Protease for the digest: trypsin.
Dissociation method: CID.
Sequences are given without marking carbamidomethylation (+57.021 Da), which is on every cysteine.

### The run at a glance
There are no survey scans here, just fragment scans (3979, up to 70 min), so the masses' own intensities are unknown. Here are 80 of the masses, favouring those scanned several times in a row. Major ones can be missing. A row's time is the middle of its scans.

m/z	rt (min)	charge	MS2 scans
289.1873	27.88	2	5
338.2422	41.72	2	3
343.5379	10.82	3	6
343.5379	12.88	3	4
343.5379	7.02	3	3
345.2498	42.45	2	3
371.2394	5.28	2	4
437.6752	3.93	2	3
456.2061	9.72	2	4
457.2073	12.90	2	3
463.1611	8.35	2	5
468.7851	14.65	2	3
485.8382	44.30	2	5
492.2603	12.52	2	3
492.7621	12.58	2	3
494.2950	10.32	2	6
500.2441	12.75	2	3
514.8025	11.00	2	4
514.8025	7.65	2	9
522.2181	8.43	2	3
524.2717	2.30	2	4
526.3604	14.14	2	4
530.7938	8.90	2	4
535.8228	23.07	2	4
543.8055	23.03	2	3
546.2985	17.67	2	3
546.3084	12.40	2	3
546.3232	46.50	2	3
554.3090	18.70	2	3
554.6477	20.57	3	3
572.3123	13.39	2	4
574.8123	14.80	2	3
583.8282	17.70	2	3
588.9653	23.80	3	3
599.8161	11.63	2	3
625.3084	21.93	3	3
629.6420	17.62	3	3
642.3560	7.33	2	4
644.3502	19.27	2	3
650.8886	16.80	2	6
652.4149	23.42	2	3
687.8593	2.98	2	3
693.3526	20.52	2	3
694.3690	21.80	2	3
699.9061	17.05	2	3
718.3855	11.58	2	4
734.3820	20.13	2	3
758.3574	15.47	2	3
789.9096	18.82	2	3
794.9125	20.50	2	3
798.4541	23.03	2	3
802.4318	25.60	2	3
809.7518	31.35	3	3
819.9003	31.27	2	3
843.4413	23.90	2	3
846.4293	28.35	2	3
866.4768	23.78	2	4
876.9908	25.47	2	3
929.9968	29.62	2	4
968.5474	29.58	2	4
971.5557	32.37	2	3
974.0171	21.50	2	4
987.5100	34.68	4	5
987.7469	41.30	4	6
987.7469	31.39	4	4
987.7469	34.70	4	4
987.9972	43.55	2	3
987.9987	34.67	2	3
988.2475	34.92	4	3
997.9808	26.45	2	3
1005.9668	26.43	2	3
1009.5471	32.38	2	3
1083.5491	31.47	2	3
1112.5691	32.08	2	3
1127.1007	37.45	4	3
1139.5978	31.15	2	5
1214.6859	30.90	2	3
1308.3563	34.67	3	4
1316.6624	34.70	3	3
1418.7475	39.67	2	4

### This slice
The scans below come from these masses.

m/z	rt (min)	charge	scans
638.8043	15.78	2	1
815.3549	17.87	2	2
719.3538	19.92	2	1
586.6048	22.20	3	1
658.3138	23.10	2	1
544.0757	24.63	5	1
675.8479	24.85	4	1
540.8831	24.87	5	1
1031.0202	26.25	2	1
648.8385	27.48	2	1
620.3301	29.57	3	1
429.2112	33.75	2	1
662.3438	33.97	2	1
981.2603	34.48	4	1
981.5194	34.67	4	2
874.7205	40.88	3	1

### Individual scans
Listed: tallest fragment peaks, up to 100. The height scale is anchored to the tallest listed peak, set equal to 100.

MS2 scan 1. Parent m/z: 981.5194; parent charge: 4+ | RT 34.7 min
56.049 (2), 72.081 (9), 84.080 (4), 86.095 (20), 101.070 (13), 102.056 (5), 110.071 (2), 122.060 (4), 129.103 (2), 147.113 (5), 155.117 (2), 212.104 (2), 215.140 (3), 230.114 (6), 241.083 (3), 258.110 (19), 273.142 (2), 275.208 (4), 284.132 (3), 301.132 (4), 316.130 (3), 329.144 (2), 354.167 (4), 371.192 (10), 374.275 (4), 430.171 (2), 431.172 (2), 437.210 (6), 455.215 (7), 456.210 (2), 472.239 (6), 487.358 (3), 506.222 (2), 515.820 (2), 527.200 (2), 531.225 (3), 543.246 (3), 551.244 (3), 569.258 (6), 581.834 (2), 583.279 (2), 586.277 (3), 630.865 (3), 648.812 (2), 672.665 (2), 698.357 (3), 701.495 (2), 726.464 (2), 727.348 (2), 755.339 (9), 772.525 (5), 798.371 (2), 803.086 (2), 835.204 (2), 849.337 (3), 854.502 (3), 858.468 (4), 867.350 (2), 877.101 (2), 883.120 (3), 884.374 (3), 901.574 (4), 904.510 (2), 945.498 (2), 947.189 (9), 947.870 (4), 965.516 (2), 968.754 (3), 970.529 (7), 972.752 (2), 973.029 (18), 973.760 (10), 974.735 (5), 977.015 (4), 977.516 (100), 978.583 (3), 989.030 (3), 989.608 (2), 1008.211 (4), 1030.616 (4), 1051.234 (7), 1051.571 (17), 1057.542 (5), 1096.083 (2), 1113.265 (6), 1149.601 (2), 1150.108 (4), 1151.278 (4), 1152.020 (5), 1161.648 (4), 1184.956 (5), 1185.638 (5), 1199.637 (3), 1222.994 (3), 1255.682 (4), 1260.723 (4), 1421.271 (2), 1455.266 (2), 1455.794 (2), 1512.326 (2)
Annotated peaks:
ion	m/z
y(1) +K	147.11
y(2) +K	275.21
y(3) +V	374.28
y(4) +I	487.36
y(6) +TL	701.50
y(7) +A	772.53
y(8) +E	901.57
y(9) +E	1030.62
y(10) +M	1161.65
y(11) +V	1260.72
y(11)++	630.87
y(15)++	858.47
y(17)++ +SS	945.50
y(19)++ +HS	1057.54
y(21)++ +AL	1149.60
y(23)++ +LV	1255.68
y(27)++	1455.27
y(27)+++	970.53
y(28)+++ +I	1008.21
y(29)+++ +E	1051.23
y(30)+++ +W	1113.27
y(31)+++ +N	1151.28
y(32)+++ +T	1184.96
b(2) +QE	258.11
b(3) +L	371.19
b(4) +T	472.24
b(5) +N	586.28
y(1)-H2O	129.10
b(2)-NH3	241.08
b(3)-NH3	354.17
b(4)-NH3	455.22
b(5)-NH3	569.26
b(6)-NH3	755.34
b(7)-NH3	884.37
b(17)-NH3++	965.52
a(1)	101.07
a(2)	230.11
precursor-H2O++++	977.02
internal LT	215.14
internal NW	301.13
internal WE	316.13
internal NWE	430.17
internal PTQE	456.21
immonium V	72.08
immonium K-NH3	84.08
immonium L/I	86.10
immonium E	102.06
immonium H	110.07
y(29)+++ isotope	1051.57
y(21)++ isotope	1150.11
Best match: QELTNWEIAQTVLVALHSSSPTQEVMEEATLIVKK
Confidence: almost certain, 99%

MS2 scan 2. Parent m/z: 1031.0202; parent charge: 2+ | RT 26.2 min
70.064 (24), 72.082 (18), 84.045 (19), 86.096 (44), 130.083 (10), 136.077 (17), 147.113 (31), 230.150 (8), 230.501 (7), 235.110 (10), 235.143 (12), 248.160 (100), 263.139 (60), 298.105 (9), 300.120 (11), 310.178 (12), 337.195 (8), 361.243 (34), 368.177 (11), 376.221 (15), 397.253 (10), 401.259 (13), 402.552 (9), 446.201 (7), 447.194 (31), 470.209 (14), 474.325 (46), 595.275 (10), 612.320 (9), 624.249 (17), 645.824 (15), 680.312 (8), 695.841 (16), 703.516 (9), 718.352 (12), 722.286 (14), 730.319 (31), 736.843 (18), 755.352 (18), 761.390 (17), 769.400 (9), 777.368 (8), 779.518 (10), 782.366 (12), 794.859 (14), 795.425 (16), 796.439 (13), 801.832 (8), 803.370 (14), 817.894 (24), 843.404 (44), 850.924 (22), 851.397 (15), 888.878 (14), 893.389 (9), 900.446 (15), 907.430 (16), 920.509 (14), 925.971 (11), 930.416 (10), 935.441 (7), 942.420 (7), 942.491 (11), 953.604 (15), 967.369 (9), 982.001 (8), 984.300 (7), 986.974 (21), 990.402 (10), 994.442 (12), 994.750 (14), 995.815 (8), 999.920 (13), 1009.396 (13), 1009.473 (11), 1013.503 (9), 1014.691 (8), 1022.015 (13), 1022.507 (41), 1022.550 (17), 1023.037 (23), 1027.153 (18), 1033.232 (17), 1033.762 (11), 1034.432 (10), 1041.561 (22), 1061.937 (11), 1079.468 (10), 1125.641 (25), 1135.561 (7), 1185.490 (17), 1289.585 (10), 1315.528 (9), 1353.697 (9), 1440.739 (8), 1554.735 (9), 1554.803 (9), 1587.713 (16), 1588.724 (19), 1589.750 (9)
Annotated peaks:
ion	m/z
y(1) +K	147.11
y(2) +T	248.16
y(3) +I	361.24
y(4) +I	474.33
y(7) +PSD[Cation:Na]	795.43
y(8) +F	942.49
y(9) +V	1041.56
y(12) +PNT	1353.70
y(13) +S	1440.74
y(14) +N	1554.80
y(15)++ +M	843.40
b(2) +VY	263.14
b(3) +L	376.22
b(14)	1587.71
y(2)-H2O	230.15
a(2)	235.14
precursor-H2O++	1022.02
precursor-NH3++	1022.51
immonium P	70.06
immonium V	72.08
immonium L/I	86.10
immonium Y	136.08
b(14) isotope	1588.72
Best match: VYLMNSPNTVFPSDIITK, carrying a sodium ion in place of a proton (+21.982 Da) at an undetermined site
Confidence: highly likely, 90%

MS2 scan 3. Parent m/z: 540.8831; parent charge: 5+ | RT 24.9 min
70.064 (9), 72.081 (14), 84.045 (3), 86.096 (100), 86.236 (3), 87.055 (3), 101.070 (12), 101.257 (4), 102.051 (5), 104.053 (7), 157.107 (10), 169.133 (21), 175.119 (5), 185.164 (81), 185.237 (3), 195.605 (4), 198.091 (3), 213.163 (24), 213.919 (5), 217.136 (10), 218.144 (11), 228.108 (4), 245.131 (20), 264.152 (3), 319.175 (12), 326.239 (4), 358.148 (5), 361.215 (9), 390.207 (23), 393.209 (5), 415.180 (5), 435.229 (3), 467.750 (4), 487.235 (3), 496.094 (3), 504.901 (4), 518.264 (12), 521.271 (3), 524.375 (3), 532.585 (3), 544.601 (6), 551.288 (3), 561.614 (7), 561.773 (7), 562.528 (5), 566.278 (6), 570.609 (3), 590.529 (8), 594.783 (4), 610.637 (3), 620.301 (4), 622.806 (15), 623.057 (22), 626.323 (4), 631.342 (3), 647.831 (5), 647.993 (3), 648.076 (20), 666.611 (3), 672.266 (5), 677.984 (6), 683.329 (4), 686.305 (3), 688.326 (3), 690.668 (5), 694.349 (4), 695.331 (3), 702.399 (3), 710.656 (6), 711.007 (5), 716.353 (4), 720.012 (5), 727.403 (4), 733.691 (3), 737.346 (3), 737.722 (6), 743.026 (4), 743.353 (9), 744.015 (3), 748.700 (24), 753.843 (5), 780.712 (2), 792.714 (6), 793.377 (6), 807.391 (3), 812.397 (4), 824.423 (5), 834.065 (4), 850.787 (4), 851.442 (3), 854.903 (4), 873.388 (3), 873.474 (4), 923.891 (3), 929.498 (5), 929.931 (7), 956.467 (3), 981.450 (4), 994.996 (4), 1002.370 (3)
Annotated peaks:
ion	m/z
y(1) +R	175.12
y(3) +GS	319.18
y(4) +A	390.21
y(4)++	195.61
y(5) +Q	518.26
y(6) +I	631.34
y(8) +LE	873.47
y(14)++	812.40
y(18)+++	683.33
y(19)+++ +V	716.35
y(20)+++ +P	748.70
b(2) +IV	213.16
b(3) +L	326.24
b(18)+++	690.67
y(1)-H2O	157.11
y(7)-NH3	743.35
y(13)-NH3++	727.40
a(2)	185.16
internal LM-CO	217.14
internal LM	245.13
internal PVHT	435.23
immonium P	70.06
immonium V	72.08
immonium L/I	86.10
immonium Q	101.07
immonium M	104.05
Best match: IVLMPVHTDADIDKIQLEIQAGSR and a potassium ion in place of a proton (+37.956 Da), position not fixed by the fragments
Confidence: highly likely, 90%

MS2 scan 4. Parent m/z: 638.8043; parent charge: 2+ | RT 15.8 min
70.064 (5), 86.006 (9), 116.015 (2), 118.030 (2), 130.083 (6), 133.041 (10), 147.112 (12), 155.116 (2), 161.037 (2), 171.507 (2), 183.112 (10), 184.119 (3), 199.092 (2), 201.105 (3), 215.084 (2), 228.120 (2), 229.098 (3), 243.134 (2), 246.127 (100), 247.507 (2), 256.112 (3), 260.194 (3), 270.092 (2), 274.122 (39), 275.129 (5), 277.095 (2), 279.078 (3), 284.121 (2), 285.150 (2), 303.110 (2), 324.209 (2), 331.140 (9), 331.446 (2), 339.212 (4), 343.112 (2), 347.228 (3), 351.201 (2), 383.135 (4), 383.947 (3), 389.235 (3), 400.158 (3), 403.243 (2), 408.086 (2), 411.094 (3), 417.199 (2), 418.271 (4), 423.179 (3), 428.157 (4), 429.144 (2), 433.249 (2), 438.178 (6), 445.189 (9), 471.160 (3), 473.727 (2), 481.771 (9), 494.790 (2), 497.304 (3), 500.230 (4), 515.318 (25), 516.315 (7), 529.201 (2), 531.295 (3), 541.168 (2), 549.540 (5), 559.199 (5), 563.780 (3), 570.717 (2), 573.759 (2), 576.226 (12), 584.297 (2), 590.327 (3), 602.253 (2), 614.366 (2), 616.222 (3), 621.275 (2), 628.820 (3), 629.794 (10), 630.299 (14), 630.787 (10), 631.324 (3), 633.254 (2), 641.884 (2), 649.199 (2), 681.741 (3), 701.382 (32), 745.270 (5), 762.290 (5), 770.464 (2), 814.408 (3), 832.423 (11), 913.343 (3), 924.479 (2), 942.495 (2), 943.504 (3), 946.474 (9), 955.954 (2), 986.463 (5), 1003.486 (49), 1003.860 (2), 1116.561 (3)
Annotated peaks:
ion	m/z
y(1) +K	147.11
y(2) +L	260.19
y(3) +S	347.23
y(4) +A	418.27
y(5) +P	515.32
y(7) +GE	701.38
y(7)++	351.20
y(8) +M	832.42
y(9) +N	946.47
y(9)++	473.73
y(10) +G	1003.49
y(11) +I	1116.56
b(2) +CI	274.12
b(3) +G	331.14
b(4) +N	445.19
b(5) +M	576.23
b(6) +G	633.25
b(7) +E	762.29
y(5)-H2O	497.30
y(8)-H2O	814.41
y(10)-NH3	986.46
b(2)-H2O	256.11
b(4)-NH3	428.16
b(5)-NH3	559.20
b(6)-NH3	616.22
b(7)-NH3	745.27
b(9)-NH3	913.34
a(1)	133.04
a(2)	246.13
precursor-H2O++	629.79
precursor-NH3++	630.30
internal GNM	303.11
immonium P	70.06
Best match: CIGNMGEPASLK
Confidence: almost certain, 99%

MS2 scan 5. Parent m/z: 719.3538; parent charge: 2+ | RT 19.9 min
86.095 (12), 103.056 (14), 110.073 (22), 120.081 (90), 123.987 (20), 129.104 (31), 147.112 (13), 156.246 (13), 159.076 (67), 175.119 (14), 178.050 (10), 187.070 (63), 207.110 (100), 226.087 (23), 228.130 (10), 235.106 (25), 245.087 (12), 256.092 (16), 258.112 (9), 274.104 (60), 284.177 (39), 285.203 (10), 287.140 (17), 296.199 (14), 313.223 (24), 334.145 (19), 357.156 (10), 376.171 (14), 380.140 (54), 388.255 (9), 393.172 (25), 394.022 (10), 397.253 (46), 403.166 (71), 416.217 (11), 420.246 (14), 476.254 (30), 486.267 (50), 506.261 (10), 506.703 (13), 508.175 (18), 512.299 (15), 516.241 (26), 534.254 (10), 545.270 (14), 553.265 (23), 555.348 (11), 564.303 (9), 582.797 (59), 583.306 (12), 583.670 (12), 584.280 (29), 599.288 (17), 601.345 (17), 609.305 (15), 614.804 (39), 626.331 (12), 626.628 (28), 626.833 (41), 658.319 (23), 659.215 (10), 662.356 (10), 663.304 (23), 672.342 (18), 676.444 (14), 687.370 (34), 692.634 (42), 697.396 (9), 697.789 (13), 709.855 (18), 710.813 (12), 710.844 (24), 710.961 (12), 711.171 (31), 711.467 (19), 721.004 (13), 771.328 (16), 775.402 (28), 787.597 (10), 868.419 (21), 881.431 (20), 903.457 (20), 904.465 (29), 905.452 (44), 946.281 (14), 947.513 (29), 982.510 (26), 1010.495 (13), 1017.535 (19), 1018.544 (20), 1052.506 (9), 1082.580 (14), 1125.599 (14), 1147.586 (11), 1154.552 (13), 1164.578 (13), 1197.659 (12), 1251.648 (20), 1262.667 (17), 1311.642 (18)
Annotated peaks:
ion	m/z
y(1) +K	147.11
y(2) +H	284.18
y(3) +L	397.25
y(6) +NTY	775.40
y(7) +Q[Deamidated]	904.47
y(8) +I	1017.54
y(9)++ +F	582.80
y(10) +S	1251.65
y(10)++	626.33
b(2) +DA	187.07
b(3) +S	274.10
b(5) +FI	534.25
b(6) +Q[Deamidated]	663.30
b(10)	1154.55
y(1)-H2O	129.10
y(9)-NH3	1147.59
b(3)-H2O	256.09
b(4)-H2O	403.17
b(5)-H2O	516.24
a(2)	159.08
a(5)	506.26
precursor-NH3++	710.84
immonium L/I	86.10
immonium H	110.07
immonium F	120.08
y(8) isotope	1018.54
Best match: DASFIQ[Deamidated]NTYLHK
Confidence: highly likely, 95%

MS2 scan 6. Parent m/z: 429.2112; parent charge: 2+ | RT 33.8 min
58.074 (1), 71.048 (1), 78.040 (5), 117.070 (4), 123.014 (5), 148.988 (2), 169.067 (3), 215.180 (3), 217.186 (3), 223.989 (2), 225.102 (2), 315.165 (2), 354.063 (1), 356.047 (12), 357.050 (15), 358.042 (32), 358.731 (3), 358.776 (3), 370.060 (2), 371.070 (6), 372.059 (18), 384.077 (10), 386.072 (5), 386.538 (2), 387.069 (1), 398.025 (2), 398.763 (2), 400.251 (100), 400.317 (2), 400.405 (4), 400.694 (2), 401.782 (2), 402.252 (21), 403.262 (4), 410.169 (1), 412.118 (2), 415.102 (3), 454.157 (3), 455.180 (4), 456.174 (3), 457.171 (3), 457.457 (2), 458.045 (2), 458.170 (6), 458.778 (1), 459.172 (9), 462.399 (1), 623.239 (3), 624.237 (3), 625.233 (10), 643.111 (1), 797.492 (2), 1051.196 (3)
Annotated peaks: none
Best match: unassigned

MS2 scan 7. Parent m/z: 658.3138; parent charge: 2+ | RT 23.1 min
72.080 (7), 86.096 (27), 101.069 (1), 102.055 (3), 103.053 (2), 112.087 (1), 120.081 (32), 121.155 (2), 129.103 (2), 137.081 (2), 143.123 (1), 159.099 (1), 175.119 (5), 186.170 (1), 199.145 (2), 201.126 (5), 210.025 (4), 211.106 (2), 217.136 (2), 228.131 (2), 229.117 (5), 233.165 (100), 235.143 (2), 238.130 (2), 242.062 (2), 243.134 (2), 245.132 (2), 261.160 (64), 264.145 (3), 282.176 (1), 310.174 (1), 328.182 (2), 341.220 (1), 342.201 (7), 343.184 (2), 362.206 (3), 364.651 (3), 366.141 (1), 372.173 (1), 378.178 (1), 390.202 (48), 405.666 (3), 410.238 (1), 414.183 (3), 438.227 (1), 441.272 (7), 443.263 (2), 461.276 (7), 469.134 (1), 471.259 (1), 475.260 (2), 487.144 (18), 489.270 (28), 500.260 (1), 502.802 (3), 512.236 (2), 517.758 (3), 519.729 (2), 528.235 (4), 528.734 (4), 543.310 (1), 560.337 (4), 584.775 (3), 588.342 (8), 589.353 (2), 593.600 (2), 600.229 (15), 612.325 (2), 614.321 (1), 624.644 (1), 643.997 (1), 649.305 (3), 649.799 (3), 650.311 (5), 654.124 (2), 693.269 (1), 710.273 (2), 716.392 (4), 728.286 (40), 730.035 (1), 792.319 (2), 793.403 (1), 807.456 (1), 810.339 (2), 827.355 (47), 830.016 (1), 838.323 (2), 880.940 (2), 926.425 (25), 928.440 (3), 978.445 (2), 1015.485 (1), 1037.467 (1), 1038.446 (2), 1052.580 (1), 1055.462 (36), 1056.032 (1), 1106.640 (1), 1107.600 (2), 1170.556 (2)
Annotated peaks: none
Best match: no reliable match

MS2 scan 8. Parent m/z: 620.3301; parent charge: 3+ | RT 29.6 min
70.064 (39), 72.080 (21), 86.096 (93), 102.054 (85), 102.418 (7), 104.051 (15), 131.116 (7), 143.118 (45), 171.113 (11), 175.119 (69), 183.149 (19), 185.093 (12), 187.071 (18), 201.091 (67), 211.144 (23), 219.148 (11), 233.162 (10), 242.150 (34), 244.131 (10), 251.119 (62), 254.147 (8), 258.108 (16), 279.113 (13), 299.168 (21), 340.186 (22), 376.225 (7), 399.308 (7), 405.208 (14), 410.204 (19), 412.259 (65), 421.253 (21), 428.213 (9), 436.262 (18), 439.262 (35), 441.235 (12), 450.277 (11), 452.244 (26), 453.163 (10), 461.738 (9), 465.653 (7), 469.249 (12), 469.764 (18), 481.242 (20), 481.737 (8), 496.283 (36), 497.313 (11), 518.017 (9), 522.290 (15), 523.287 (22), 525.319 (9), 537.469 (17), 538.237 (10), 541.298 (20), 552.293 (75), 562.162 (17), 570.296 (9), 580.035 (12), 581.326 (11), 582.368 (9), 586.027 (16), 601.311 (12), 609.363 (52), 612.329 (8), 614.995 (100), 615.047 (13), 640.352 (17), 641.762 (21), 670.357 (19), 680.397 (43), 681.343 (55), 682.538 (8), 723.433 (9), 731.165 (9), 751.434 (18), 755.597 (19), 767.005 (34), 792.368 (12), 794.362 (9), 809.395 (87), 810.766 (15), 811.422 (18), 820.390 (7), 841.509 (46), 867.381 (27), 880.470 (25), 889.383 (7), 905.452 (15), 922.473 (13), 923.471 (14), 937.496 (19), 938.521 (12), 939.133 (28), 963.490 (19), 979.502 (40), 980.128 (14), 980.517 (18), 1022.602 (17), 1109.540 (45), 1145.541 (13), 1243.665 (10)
Annotated peaks:
ion	m/z
y(1) +R	175.12
y(3) +FV	421.25
y(4) +M	552.29
y(5) +E	681.34
y(6) +Q	809.40
y(6)++	405.21
y(7) +L	922.47
y(7)++	461.74
y(8) +G	979.50
b(2) +PI	211.14
b(3) +E	340.19
b(4) +V	439.26
b(5) +G	496.28
b(6) +I	609.36
b(7) +A	680.40
b(8) +A	751.43
b(9) +E	880.47
b(10) +G	937.50
y(6)-NH3	792.37
y(7)-NH3	905.45
y(8)-H2O++	481.24
y(8)-NH3++	481.74
a(2)	183.15
internal GIA	242.15
internal AEG	258.11
internal GLQ	299.17
internal EGLQ	428.21
immonium P	70.06
immonium V	72.08
immonium L/I	86.10
immonium E	102.05
immonium M	104.05
y(7) isotope	923.47
Best match: PIEVGIAAEGLQEMFVR
Confidence: almost certain, 99%

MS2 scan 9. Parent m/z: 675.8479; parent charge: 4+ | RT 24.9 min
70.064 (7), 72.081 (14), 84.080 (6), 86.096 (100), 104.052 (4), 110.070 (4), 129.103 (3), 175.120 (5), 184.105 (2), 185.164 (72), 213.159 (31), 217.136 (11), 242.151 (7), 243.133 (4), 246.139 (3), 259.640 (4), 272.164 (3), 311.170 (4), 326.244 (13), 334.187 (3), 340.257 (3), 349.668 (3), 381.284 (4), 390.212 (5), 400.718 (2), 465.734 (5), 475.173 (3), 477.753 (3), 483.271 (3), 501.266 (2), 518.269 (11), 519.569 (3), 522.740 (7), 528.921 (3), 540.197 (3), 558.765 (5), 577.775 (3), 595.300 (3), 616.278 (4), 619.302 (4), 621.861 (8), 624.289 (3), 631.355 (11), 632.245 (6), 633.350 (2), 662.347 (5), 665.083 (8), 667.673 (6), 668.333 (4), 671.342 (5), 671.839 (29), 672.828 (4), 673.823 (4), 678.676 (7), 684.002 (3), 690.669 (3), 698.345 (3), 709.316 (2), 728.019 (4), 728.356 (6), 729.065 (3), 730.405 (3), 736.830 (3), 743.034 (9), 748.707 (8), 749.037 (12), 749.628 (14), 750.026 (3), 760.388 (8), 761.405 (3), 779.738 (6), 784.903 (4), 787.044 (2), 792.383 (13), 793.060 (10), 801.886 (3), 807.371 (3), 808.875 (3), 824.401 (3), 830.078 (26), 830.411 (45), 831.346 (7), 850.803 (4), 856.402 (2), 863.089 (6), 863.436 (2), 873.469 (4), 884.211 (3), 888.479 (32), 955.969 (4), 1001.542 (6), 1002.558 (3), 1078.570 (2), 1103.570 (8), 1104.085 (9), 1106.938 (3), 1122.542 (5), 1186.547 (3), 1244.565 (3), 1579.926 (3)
Same neutral mass as scan 3, in a different charge state and at about the same time. A modification may sit on another residue here, which would move the fragments between the two sites. The peaks in common include that scan's b(3), b(18)+++, y(1), y(4), y(5), y(6), y(8) and y(20)+++.
Annotated peaks:
ion	m/z
y(1) +R	175.12
y(4) +AGS	390.21
y(5) +Q	518.27
y(5)++	259.64
y(6) +I	631.36
y(7) +E	760.39
y(8) +L	873.47
y(9) +Q	1001.54
y(9)++	501.27
y(11)++ +KI	621.86
y(12)++ +D[Cation:Ca]	698.35
y(17)++	955.97
y(20)++ +PVH	1122.54
y(20)+++	748.71
y(21)+++ +M	792.38
y(22)+++ +L	830.08
y(23)+++ +V	863.09
b(2) +IV	213.16
b(3) +L	326.24
b(18)+++	690.67
a(2)	185.16
precursor-H2O++++	671.34
internal IQ	242.15
internal LE	243.13
internal PVH	334.19
immonium P	70.06
immonium V	72.08
immonium K-NH3	84.08
immonium L/I	86.10
immonium M	104.05
immonium H	110.07
y(20)+++ isotope	749.04
y(22)+++ isotope	830.41
Best match: IVLMPVHTDADIDKIQLEIQAGSR, carrying a calcium ion in place of two protons (+37.947 Da) at an undetermined site
Confidence: highly likely, 90%

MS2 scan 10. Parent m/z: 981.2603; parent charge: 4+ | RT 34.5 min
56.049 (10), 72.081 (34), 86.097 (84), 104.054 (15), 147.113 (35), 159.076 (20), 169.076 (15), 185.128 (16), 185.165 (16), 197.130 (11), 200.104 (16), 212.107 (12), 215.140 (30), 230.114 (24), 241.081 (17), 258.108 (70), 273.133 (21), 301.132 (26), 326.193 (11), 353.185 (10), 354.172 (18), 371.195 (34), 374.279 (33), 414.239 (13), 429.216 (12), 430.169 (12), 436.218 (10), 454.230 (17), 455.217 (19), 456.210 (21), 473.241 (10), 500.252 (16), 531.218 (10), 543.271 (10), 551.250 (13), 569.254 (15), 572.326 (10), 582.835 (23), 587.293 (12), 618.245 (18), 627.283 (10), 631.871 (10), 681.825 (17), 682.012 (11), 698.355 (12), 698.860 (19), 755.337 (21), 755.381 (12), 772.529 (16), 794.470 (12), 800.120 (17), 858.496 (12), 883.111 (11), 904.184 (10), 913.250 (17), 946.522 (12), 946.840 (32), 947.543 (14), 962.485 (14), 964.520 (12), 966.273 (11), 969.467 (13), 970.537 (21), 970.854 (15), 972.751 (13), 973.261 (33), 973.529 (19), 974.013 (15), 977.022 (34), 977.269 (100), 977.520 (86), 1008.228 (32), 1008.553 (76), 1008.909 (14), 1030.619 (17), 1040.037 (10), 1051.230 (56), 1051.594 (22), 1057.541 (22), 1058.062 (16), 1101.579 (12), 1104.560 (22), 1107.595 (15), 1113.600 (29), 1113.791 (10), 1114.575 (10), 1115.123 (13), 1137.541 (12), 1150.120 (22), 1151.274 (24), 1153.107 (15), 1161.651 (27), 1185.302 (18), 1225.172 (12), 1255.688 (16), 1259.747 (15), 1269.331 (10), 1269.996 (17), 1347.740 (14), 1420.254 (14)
Against scan 1, this peptide measures about 1.04 Da lighter. Recurring here: that scan's y(1), y(3), y(7) and y(9).
Annotated peaks:
ion	m/z
y(1) +K	147.11
y(3) +VK	374.28
y(7)	772.53
y(9) +EE	1030.62
b(2) +[Gln->pyro-Glu]-QE	241.08
b(3) +L	354.17
b(4) +T	455.22
b(5) +N	569.25
b(6) +W	755.34
b(5)-H2O	551.25
precursor-NH3++++	977.02
immonium V	72.08
immonium L/I	86.10
immonium M	104.05
precursor-NH3++++ isotope	977.27
precursor-NH3++++ 2nd isotope	977.52
Best match: [Gln->pyro-Glu]-QELTNWEIAQTVLVALHSSSPTQEVM[Oxidation]EEATLIVKK
Confidence: about even, 50%
Alternatives: [Gln->pyro-Glu]-QELTNWEIAQTVLVALH[Oxidation]SSSPTQEVMEEATLIVKK (less likely, 15%); [Gln->pyro-Glu]-QELTNW[Oxidation]EIAQTVLVALHSSSPTQEVMEEATLIVKK (less likely, 15%); [Gln->pyro-Glu]-QELTNWEIAQTVLVALHSSSP[Oxidation]TQEVMEEATLIVKK (less likely, 10%)
These differ only in where the modification sits.

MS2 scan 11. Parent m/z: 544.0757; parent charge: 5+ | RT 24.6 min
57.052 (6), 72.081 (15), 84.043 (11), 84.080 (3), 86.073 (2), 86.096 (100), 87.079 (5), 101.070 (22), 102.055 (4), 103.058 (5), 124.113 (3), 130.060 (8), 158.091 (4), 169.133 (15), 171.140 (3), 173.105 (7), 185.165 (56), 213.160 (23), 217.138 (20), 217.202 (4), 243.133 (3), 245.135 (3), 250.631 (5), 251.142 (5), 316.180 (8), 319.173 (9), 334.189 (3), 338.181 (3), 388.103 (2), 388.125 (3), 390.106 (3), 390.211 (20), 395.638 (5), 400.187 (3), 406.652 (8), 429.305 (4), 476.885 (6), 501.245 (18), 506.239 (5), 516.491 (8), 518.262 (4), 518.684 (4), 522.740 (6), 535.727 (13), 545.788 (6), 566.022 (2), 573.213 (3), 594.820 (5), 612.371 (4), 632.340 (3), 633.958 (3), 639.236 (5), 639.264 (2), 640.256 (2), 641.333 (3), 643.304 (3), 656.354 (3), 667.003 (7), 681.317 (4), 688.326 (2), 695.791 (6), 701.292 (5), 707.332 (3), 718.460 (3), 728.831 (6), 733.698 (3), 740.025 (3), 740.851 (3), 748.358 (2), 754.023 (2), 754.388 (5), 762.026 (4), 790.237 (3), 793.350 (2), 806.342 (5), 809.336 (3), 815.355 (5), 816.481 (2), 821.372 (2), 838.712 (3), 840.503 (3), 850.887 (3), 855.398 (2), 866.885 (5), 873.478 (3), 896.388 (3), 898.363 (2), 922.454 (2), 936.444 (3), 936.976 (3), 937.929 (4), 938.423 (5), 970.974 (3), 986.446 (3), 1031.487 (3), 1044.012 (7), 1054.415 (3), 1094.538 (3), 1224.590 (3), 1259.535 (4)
Annotated peaks:
ion	m/z
y(3) +GSR	319.17
y(4) +A	390.21
y(5) +Q	518.26
y(6)++ +I	316.18
y(8) +LE	873.48
b(2) +IV	213.16
b(16)++	922.45
b(19)+++ +LEI	733.70
y(1)-NH3	158.09
y(5)-NH3	501.25
y(5)-H2O++	250.63
b(13)-H2O++	728.83
a(2)	185.17
internal LE	243.13
internal PVH	334.19
internal VHT	338.18
immonium V	72.08
immonium E-H2O	84.04
immonium K-NH3	84.08
immonium L/I	86.10
immonium Q	101.07
immonium E	102.06
Best match: IVLM[Oxidation]PVHTDADIDKIQLEIQAGSR and a calcium ion in place of two protons (+37.947 Da), position not fixed by the fragments
Confidence: less likely, 35%

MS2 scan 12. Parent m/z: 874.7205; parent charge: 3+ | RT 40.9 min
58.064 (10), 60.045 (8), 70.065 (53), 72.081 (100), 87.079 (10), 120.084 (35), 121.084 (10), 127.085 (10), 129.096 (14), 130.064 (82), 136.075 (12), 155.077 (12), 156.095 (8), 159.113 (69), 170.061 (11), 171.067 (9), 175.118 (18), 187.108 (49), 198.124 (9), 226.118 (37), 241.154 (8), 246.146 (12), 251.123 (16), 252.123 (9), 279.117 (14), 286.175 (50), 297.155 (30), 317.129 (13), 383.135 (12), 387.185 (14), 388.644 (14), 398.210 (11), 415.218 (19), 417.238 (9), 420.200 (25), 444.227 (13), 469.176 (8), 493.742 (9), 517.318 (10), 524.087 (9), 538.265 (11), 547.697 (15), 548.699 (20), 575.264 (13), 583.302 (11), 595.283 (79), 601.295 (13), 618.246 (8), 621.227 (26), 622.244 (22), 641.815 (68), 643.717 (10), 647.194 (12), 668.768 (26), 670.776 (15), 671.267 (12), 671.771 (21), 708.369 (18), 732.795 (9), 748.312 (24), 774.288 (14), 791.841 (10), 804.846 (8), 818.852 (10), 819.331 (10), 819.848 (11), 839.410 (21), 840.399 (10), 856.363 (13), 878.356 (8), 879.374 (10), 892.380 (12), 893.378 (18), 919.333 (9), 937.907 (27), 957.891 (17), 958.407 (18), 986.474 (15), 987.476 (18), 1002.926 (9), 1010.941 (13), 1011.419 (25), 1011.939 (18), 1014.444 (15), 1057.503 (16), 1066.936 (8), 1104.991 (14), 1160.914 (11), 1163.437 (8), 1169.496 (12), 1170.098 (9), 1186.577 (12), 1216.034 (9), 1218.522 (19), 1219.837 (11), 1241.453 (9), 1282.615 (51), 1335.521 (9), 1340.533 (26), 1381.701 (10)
Annotated peaks:
ion	m/z
y(1) +R	175.12
y(4) +FSE	538.27
y(5) +G	595.28
y(6) +L	708.37
y(7) +M	839.41
y(7)++	420.20
y(8) +F	986.47
y(8)++	493.74
y(9) +A	1057.50
y(12) +PGA	1282.62
y(12)++	641.82
y(13) +V	1381.70
y(20)++	1218.52
b(2) +SV	187.11
b(3) +V	286.18
b(4) +E	415.22
b(10)	1340.53
a(1)	60.05
a(2)	159.11
internal PGA	226.12
internal PGAA	297.16
internal PGAAF	444.23
internal PGAAFM	575.26
immonium P	70.07
immonium V	72.08
immonium Y	136.08
y(8) isotope	987.48
Best match: SVVEW[Oxidation]FYEFVPGAAFMLGFSER and a calcium ion in place of two protons (+37.947 Da), position not fixed by the fragments
Confidence: about even, 40%

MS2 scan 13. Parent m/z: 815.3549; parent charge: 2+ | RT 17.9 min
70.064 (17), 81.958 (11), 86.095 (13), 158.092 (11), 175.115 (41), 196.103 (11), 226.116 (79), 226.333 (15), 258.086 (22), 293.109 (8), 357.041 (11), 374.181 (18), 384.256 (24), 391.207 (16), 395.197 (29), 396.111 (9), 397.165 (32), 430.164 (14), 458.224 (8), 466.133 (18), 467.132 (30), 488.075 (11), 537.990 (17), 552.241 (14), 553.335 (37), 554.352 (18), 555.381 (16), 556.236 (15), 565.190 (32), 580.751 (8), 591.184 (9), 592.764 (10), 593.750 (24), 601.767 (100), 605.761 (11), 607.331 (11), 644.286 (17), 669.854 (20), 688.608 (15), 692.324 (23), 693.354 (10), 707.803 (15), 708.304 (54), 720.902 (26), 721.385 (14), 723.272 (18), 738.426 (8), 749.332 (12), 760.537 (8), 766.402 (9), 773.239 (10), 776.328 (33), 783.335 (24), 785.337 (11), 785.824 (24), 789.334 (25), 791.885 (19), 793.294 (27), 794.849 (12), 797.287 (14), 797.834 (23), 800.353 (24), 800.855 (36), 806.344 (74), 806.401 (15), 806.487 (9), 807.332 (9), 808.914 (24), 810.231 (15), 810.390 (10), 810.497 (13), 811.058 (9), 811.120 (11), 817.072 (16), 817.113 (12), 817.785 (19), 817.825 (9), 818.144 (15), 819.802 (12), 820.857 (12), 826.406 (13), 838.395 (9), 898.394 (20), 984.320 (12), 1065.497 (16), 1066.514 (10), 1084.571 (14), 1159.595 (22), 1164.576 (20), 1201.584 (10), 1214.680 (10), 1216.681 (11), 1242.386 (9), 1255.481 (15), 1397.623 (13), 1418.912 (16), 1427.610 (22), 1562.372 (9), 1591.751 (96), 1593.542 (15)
Annotated peaks:
ion	m/z
y(1) +R	175.12
y(9)	1065.50
y(10) +V	1164.58
y(12)++ +PD[Cation:Ca]	707.80
b(5)	466.13
b(6) +V	565.19
b(8) +PM	793.29
b(12)	1255.48
y(1)-NH3	158.09
y(6)-NH3	692.32
precursor-H2O++	806.34
immonium P	70.06
immonium L/I	86.10
Best match: GSAPDVPMQNYGSLR, carrying a calcium ion in place of two protons (+37.947 Da) at an undetermined site
Confidence: less likely, 35%

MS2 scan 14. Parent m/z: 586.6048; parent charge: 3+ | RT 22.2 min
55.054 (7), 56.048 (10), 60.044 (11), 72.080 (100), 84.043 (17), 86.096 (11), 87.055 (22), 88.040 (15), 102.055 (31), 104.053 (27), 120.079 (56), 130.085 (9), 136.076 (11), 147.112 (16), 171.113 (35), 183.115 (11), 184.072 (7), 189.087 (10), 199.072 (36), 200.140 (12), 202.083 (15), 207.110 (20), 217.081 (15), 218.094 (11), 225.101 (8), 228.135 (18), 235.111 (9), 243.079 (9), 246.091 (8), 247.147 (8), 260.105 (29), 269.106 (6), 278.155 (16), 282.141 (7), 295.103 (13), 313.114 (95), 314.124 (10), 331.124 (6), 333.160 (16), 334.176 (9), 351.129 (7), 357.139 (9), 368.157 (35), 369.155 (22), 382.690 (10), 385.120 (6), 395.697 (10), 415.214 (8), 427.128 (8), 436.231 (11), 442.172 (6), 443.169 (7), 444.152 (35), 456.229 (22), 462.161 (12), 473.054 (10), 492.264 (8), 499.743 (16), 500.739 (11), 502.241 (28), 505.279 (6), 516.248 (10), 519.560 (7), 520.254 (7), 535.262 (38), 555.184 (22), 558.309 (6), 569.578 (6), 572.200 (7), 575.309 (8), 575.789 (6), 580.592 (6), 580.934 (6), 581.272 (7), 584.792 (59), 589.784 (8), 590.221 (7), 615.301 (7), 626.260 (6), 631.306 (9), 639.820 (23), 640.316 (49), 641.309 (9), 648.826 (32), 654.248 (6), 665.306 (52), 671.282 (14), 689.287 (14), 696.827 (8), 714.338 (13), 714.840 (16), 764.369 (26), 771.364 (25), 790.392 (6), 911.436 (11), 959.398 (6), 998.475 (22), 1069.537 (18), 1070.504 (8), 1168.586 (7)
Annotated peaks:
ion	m/z
y(1) +K	147.11
y(2) +M	278.16
y(3) +H	415.21
y(4) +S	502.24
y(5) +Y	665.31
y(5)++	333.16
y(6) +V	764.37
y(6)++	382.69
y(7) +F	911.44
y(7)++	456.23
y(8) +S	998.48
y(8)++	499.74
y(9)++ +A	535.26
y(10) +V	1168.59
y(10)++	584.79
y(11)++ +Q	648.83
y(12)++ +M	714.34
y(13)++ +N	771.36
b(2) +ES	217.08
b(3) +N	331.12
b(4) +M	462.16
b(5) +Q	590.22
b(6) +V	689.29
y(1)-NH3	130.09
y(10)-H2O++	575.79
y(11)-H2O++	639.82
y(11)-NH3++	640.32
b(2)-H2O	199.07
b(3)-H2O	313.11
b(4)-H2O	444.15
b(6)-H2O	671.28
a(1)	102.06
a(2)	189.09
precursor-H2O+++	580.59
precursor-NH3+++	580.93
internal VA	171.11
internal SN-H2O	184.07
internal QV-CO	200.14
internal SN	202.08
internal NM-CO	218.09
internal QV	228.14
internal NM	246.09
internal MQ	260.11
internal HM	269.11
internal SFV	334.18
immonium S	60.04
immonium V	72.08
immonium E-H2O	84.04
immonium N	87.06
immonium M	104.05
immonium F	120.08
immonium Y	136.08
precursor-NH3+++ isotope	581.27
y(12)++ isotope	714.84
Best match: ESNMQVASFVYSHMK
Confidence: almost certain, 99%

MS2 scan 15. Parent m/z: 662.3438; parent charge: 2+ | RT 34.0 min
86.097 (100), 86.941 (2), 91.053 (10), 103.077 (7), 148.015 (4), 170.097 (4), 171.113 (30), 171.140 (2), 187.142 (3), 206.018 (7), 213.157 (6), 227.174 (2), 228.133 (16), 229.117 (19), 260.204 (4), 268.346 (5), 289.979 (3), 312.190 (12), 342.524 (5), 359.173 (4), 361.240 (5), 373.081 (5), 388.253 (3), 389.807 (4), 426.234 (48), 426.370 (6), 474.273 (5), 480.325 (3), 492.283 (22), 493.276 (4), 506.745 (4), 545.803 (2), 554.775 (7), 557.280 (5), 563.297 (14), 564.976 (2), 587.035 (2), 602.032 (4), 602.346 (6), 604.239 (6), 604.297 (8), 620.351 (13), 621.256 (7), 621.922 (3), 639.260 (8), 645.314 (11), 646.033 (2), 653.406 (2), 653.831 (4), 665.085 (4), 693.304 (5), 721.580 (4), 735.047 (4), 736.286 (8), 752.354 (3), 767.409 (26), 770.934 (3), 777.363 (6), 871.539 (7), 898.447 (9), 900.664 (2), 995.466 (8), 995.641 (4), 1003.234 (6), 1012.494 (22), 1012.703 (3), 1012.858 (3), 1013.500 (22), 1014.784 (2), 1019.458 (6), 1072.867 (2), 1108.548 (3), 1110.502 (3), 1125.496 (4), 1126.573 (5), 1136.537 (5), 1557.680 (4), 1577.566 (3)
Annotated peaks:
ion	m/z
y(3) +TIK	361.24
y(4) +M	492.28
y(5) +Q	620.35
y(6) +F	767.41
y(7) +M	898.45
y(8) +N	1012.49
y(8)++	506.75
y(9)++ +L	563.30
b(3) +[Formyl]-GIL	312.19
b(4) +N	426.23
b(5) +M	557.28
y(4)-H2O	474.27
y(8)-NH3	995.47
y(9)-NH3	1108.55
y(9)-NH3++	554.78
a(2)	171.11
precursor-NH3++	653.83
internal IL	227.17
internal LN	228.13
internal LNM	359.17
immonium L/I	86.10
y(8) isotope	1013.50
Best match: [Formyl]-GILNMFQMTIK
Confidence: highly likely, 85%

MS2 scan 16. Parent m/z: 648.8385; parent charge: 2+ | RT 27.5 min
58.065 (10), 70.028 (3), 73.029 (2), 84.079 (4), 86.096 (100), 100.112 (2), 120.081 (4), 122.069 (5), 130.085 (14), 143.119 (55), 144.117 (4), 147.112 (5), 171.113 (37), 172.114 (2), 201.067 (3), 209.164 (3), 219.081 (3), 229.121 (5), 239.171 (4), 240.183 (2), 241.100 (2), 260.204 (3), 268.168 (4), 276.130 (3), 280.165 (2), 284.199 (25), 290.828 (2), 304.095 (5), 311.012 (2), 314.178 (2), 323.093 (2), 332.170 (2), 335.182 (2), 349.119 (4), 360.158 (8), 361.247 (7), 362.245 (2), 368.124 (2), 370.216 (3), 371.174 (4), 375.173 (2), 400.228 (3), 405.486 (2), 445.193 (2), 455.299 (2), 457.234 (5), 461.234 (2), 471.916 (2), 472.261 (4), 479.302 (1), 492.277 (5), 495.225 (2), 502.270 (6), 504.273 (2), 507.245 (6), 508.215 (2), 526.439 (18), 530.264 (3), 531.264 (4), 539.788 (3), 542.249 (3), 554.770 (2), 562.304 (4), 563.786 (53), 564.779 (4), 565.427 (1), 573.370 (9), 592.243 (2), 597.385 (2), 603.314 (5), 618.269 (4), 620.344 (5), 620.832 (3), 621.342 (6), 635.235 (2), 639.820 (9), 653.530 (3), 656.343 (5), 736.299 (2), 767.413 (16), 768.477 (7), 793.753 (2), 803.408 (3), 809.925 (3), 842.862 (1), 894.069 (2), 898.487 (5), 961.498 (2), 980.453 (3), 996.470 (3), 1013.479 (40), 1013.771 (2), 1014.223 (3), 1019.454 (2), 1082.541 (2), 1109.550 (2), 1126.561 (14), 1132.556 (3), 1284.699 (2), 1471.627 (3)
Compared with scan 15, the neutral mass is about 27.01 Da lighter. The peaks in common include that scan's y(3), y(4), y(5) and y(6). Moved by the same mass: that scan's b(5) to 530.26.
Annotated peaks:
ion	m/z
y(1) +K	147.11
y(3) +TI	361.25
y(4) +M	492.28
y(5) +Q	620.34
y(6) +F	767.41
y(8) +N[Deamidated]M	1013.48
y(8)++	507.25
y(9) +L	1126.56
y(9)++	563.79
b(2) +GI	171.11
b(3) +L	284.20
b(5) +N[Deamidated]M	530.26
y(1)-NH3	130.09
y(5)-NH3	603.31
y(9)-NH3	1109.55
b(9)-H2O	1019.45
b(10)-H2O	1132.56
a(2)	143.12
a(5)	502.27
internal LN[Deamidated]M	360.16
immonium L/I	86.10
immonium F	120.08
Best match: GILN[Deamidated]MFQMTIK
Confidence: highly likely, 90%

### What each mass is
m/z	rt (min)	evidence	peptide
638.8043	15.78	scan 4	CIGNMGEPASLK
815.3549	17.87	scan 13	GSAPDVPMQNYGSLR with a calcium ion in place of two protons (+37.947 Da); the site is not settled (only a guess)
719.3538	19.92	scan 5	DASFIQ[Deamidated]NTYLHK
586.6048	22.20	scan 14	ESNMQVASFVYSHMK
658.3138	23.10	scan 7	unknown
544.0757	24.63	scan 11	IVLM[Oxidation]PVHTDADIDKIQLEIQAGSR, carrying a calcium ion in place of two protons (+37.947 Da) at an undetermined site (only a guess)
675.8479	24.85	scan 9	IVLMPVHTDADIDKIQLEIQAGSR and a calcium ion in place of two protons (+37.947 Da), position not fixed by the fragments
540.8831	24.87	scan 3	IVLMPVHTDADIDKIQLEIQAGSR, carrying a potassium ion in place of a proton (+37.956 Da) at an undetermined site
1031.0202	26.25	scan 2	VYLMNSPNTVFPSDIITK and a sodium ion in place of a proton (+21.982 Da), position not fixed by the fragments
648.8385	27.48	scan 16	GILN[Deamidated]MFQMTIK
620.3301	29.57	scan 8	PIEVGIAAEGLQEMFVR
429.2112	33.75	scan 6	unknown
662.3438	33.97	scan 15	[Formyl]-GILNMFQMTIK
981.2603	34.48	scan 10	[Gln->pyro-Glu]-QELTNWEIAQTVLVALHSSSPTQEVM[Oxidation]EEATLIVKK (site uncertain)
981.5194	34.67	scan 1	QELTNWEIAQTVLVALHSSSPTQEVMEEATLIVKK
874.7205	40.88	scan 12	SVVEW[Oxidation]FYEFVPGAAFMLGFSER with a calcium ion in place of two protons (+37.947 Da) (unlocalised) (only a guess)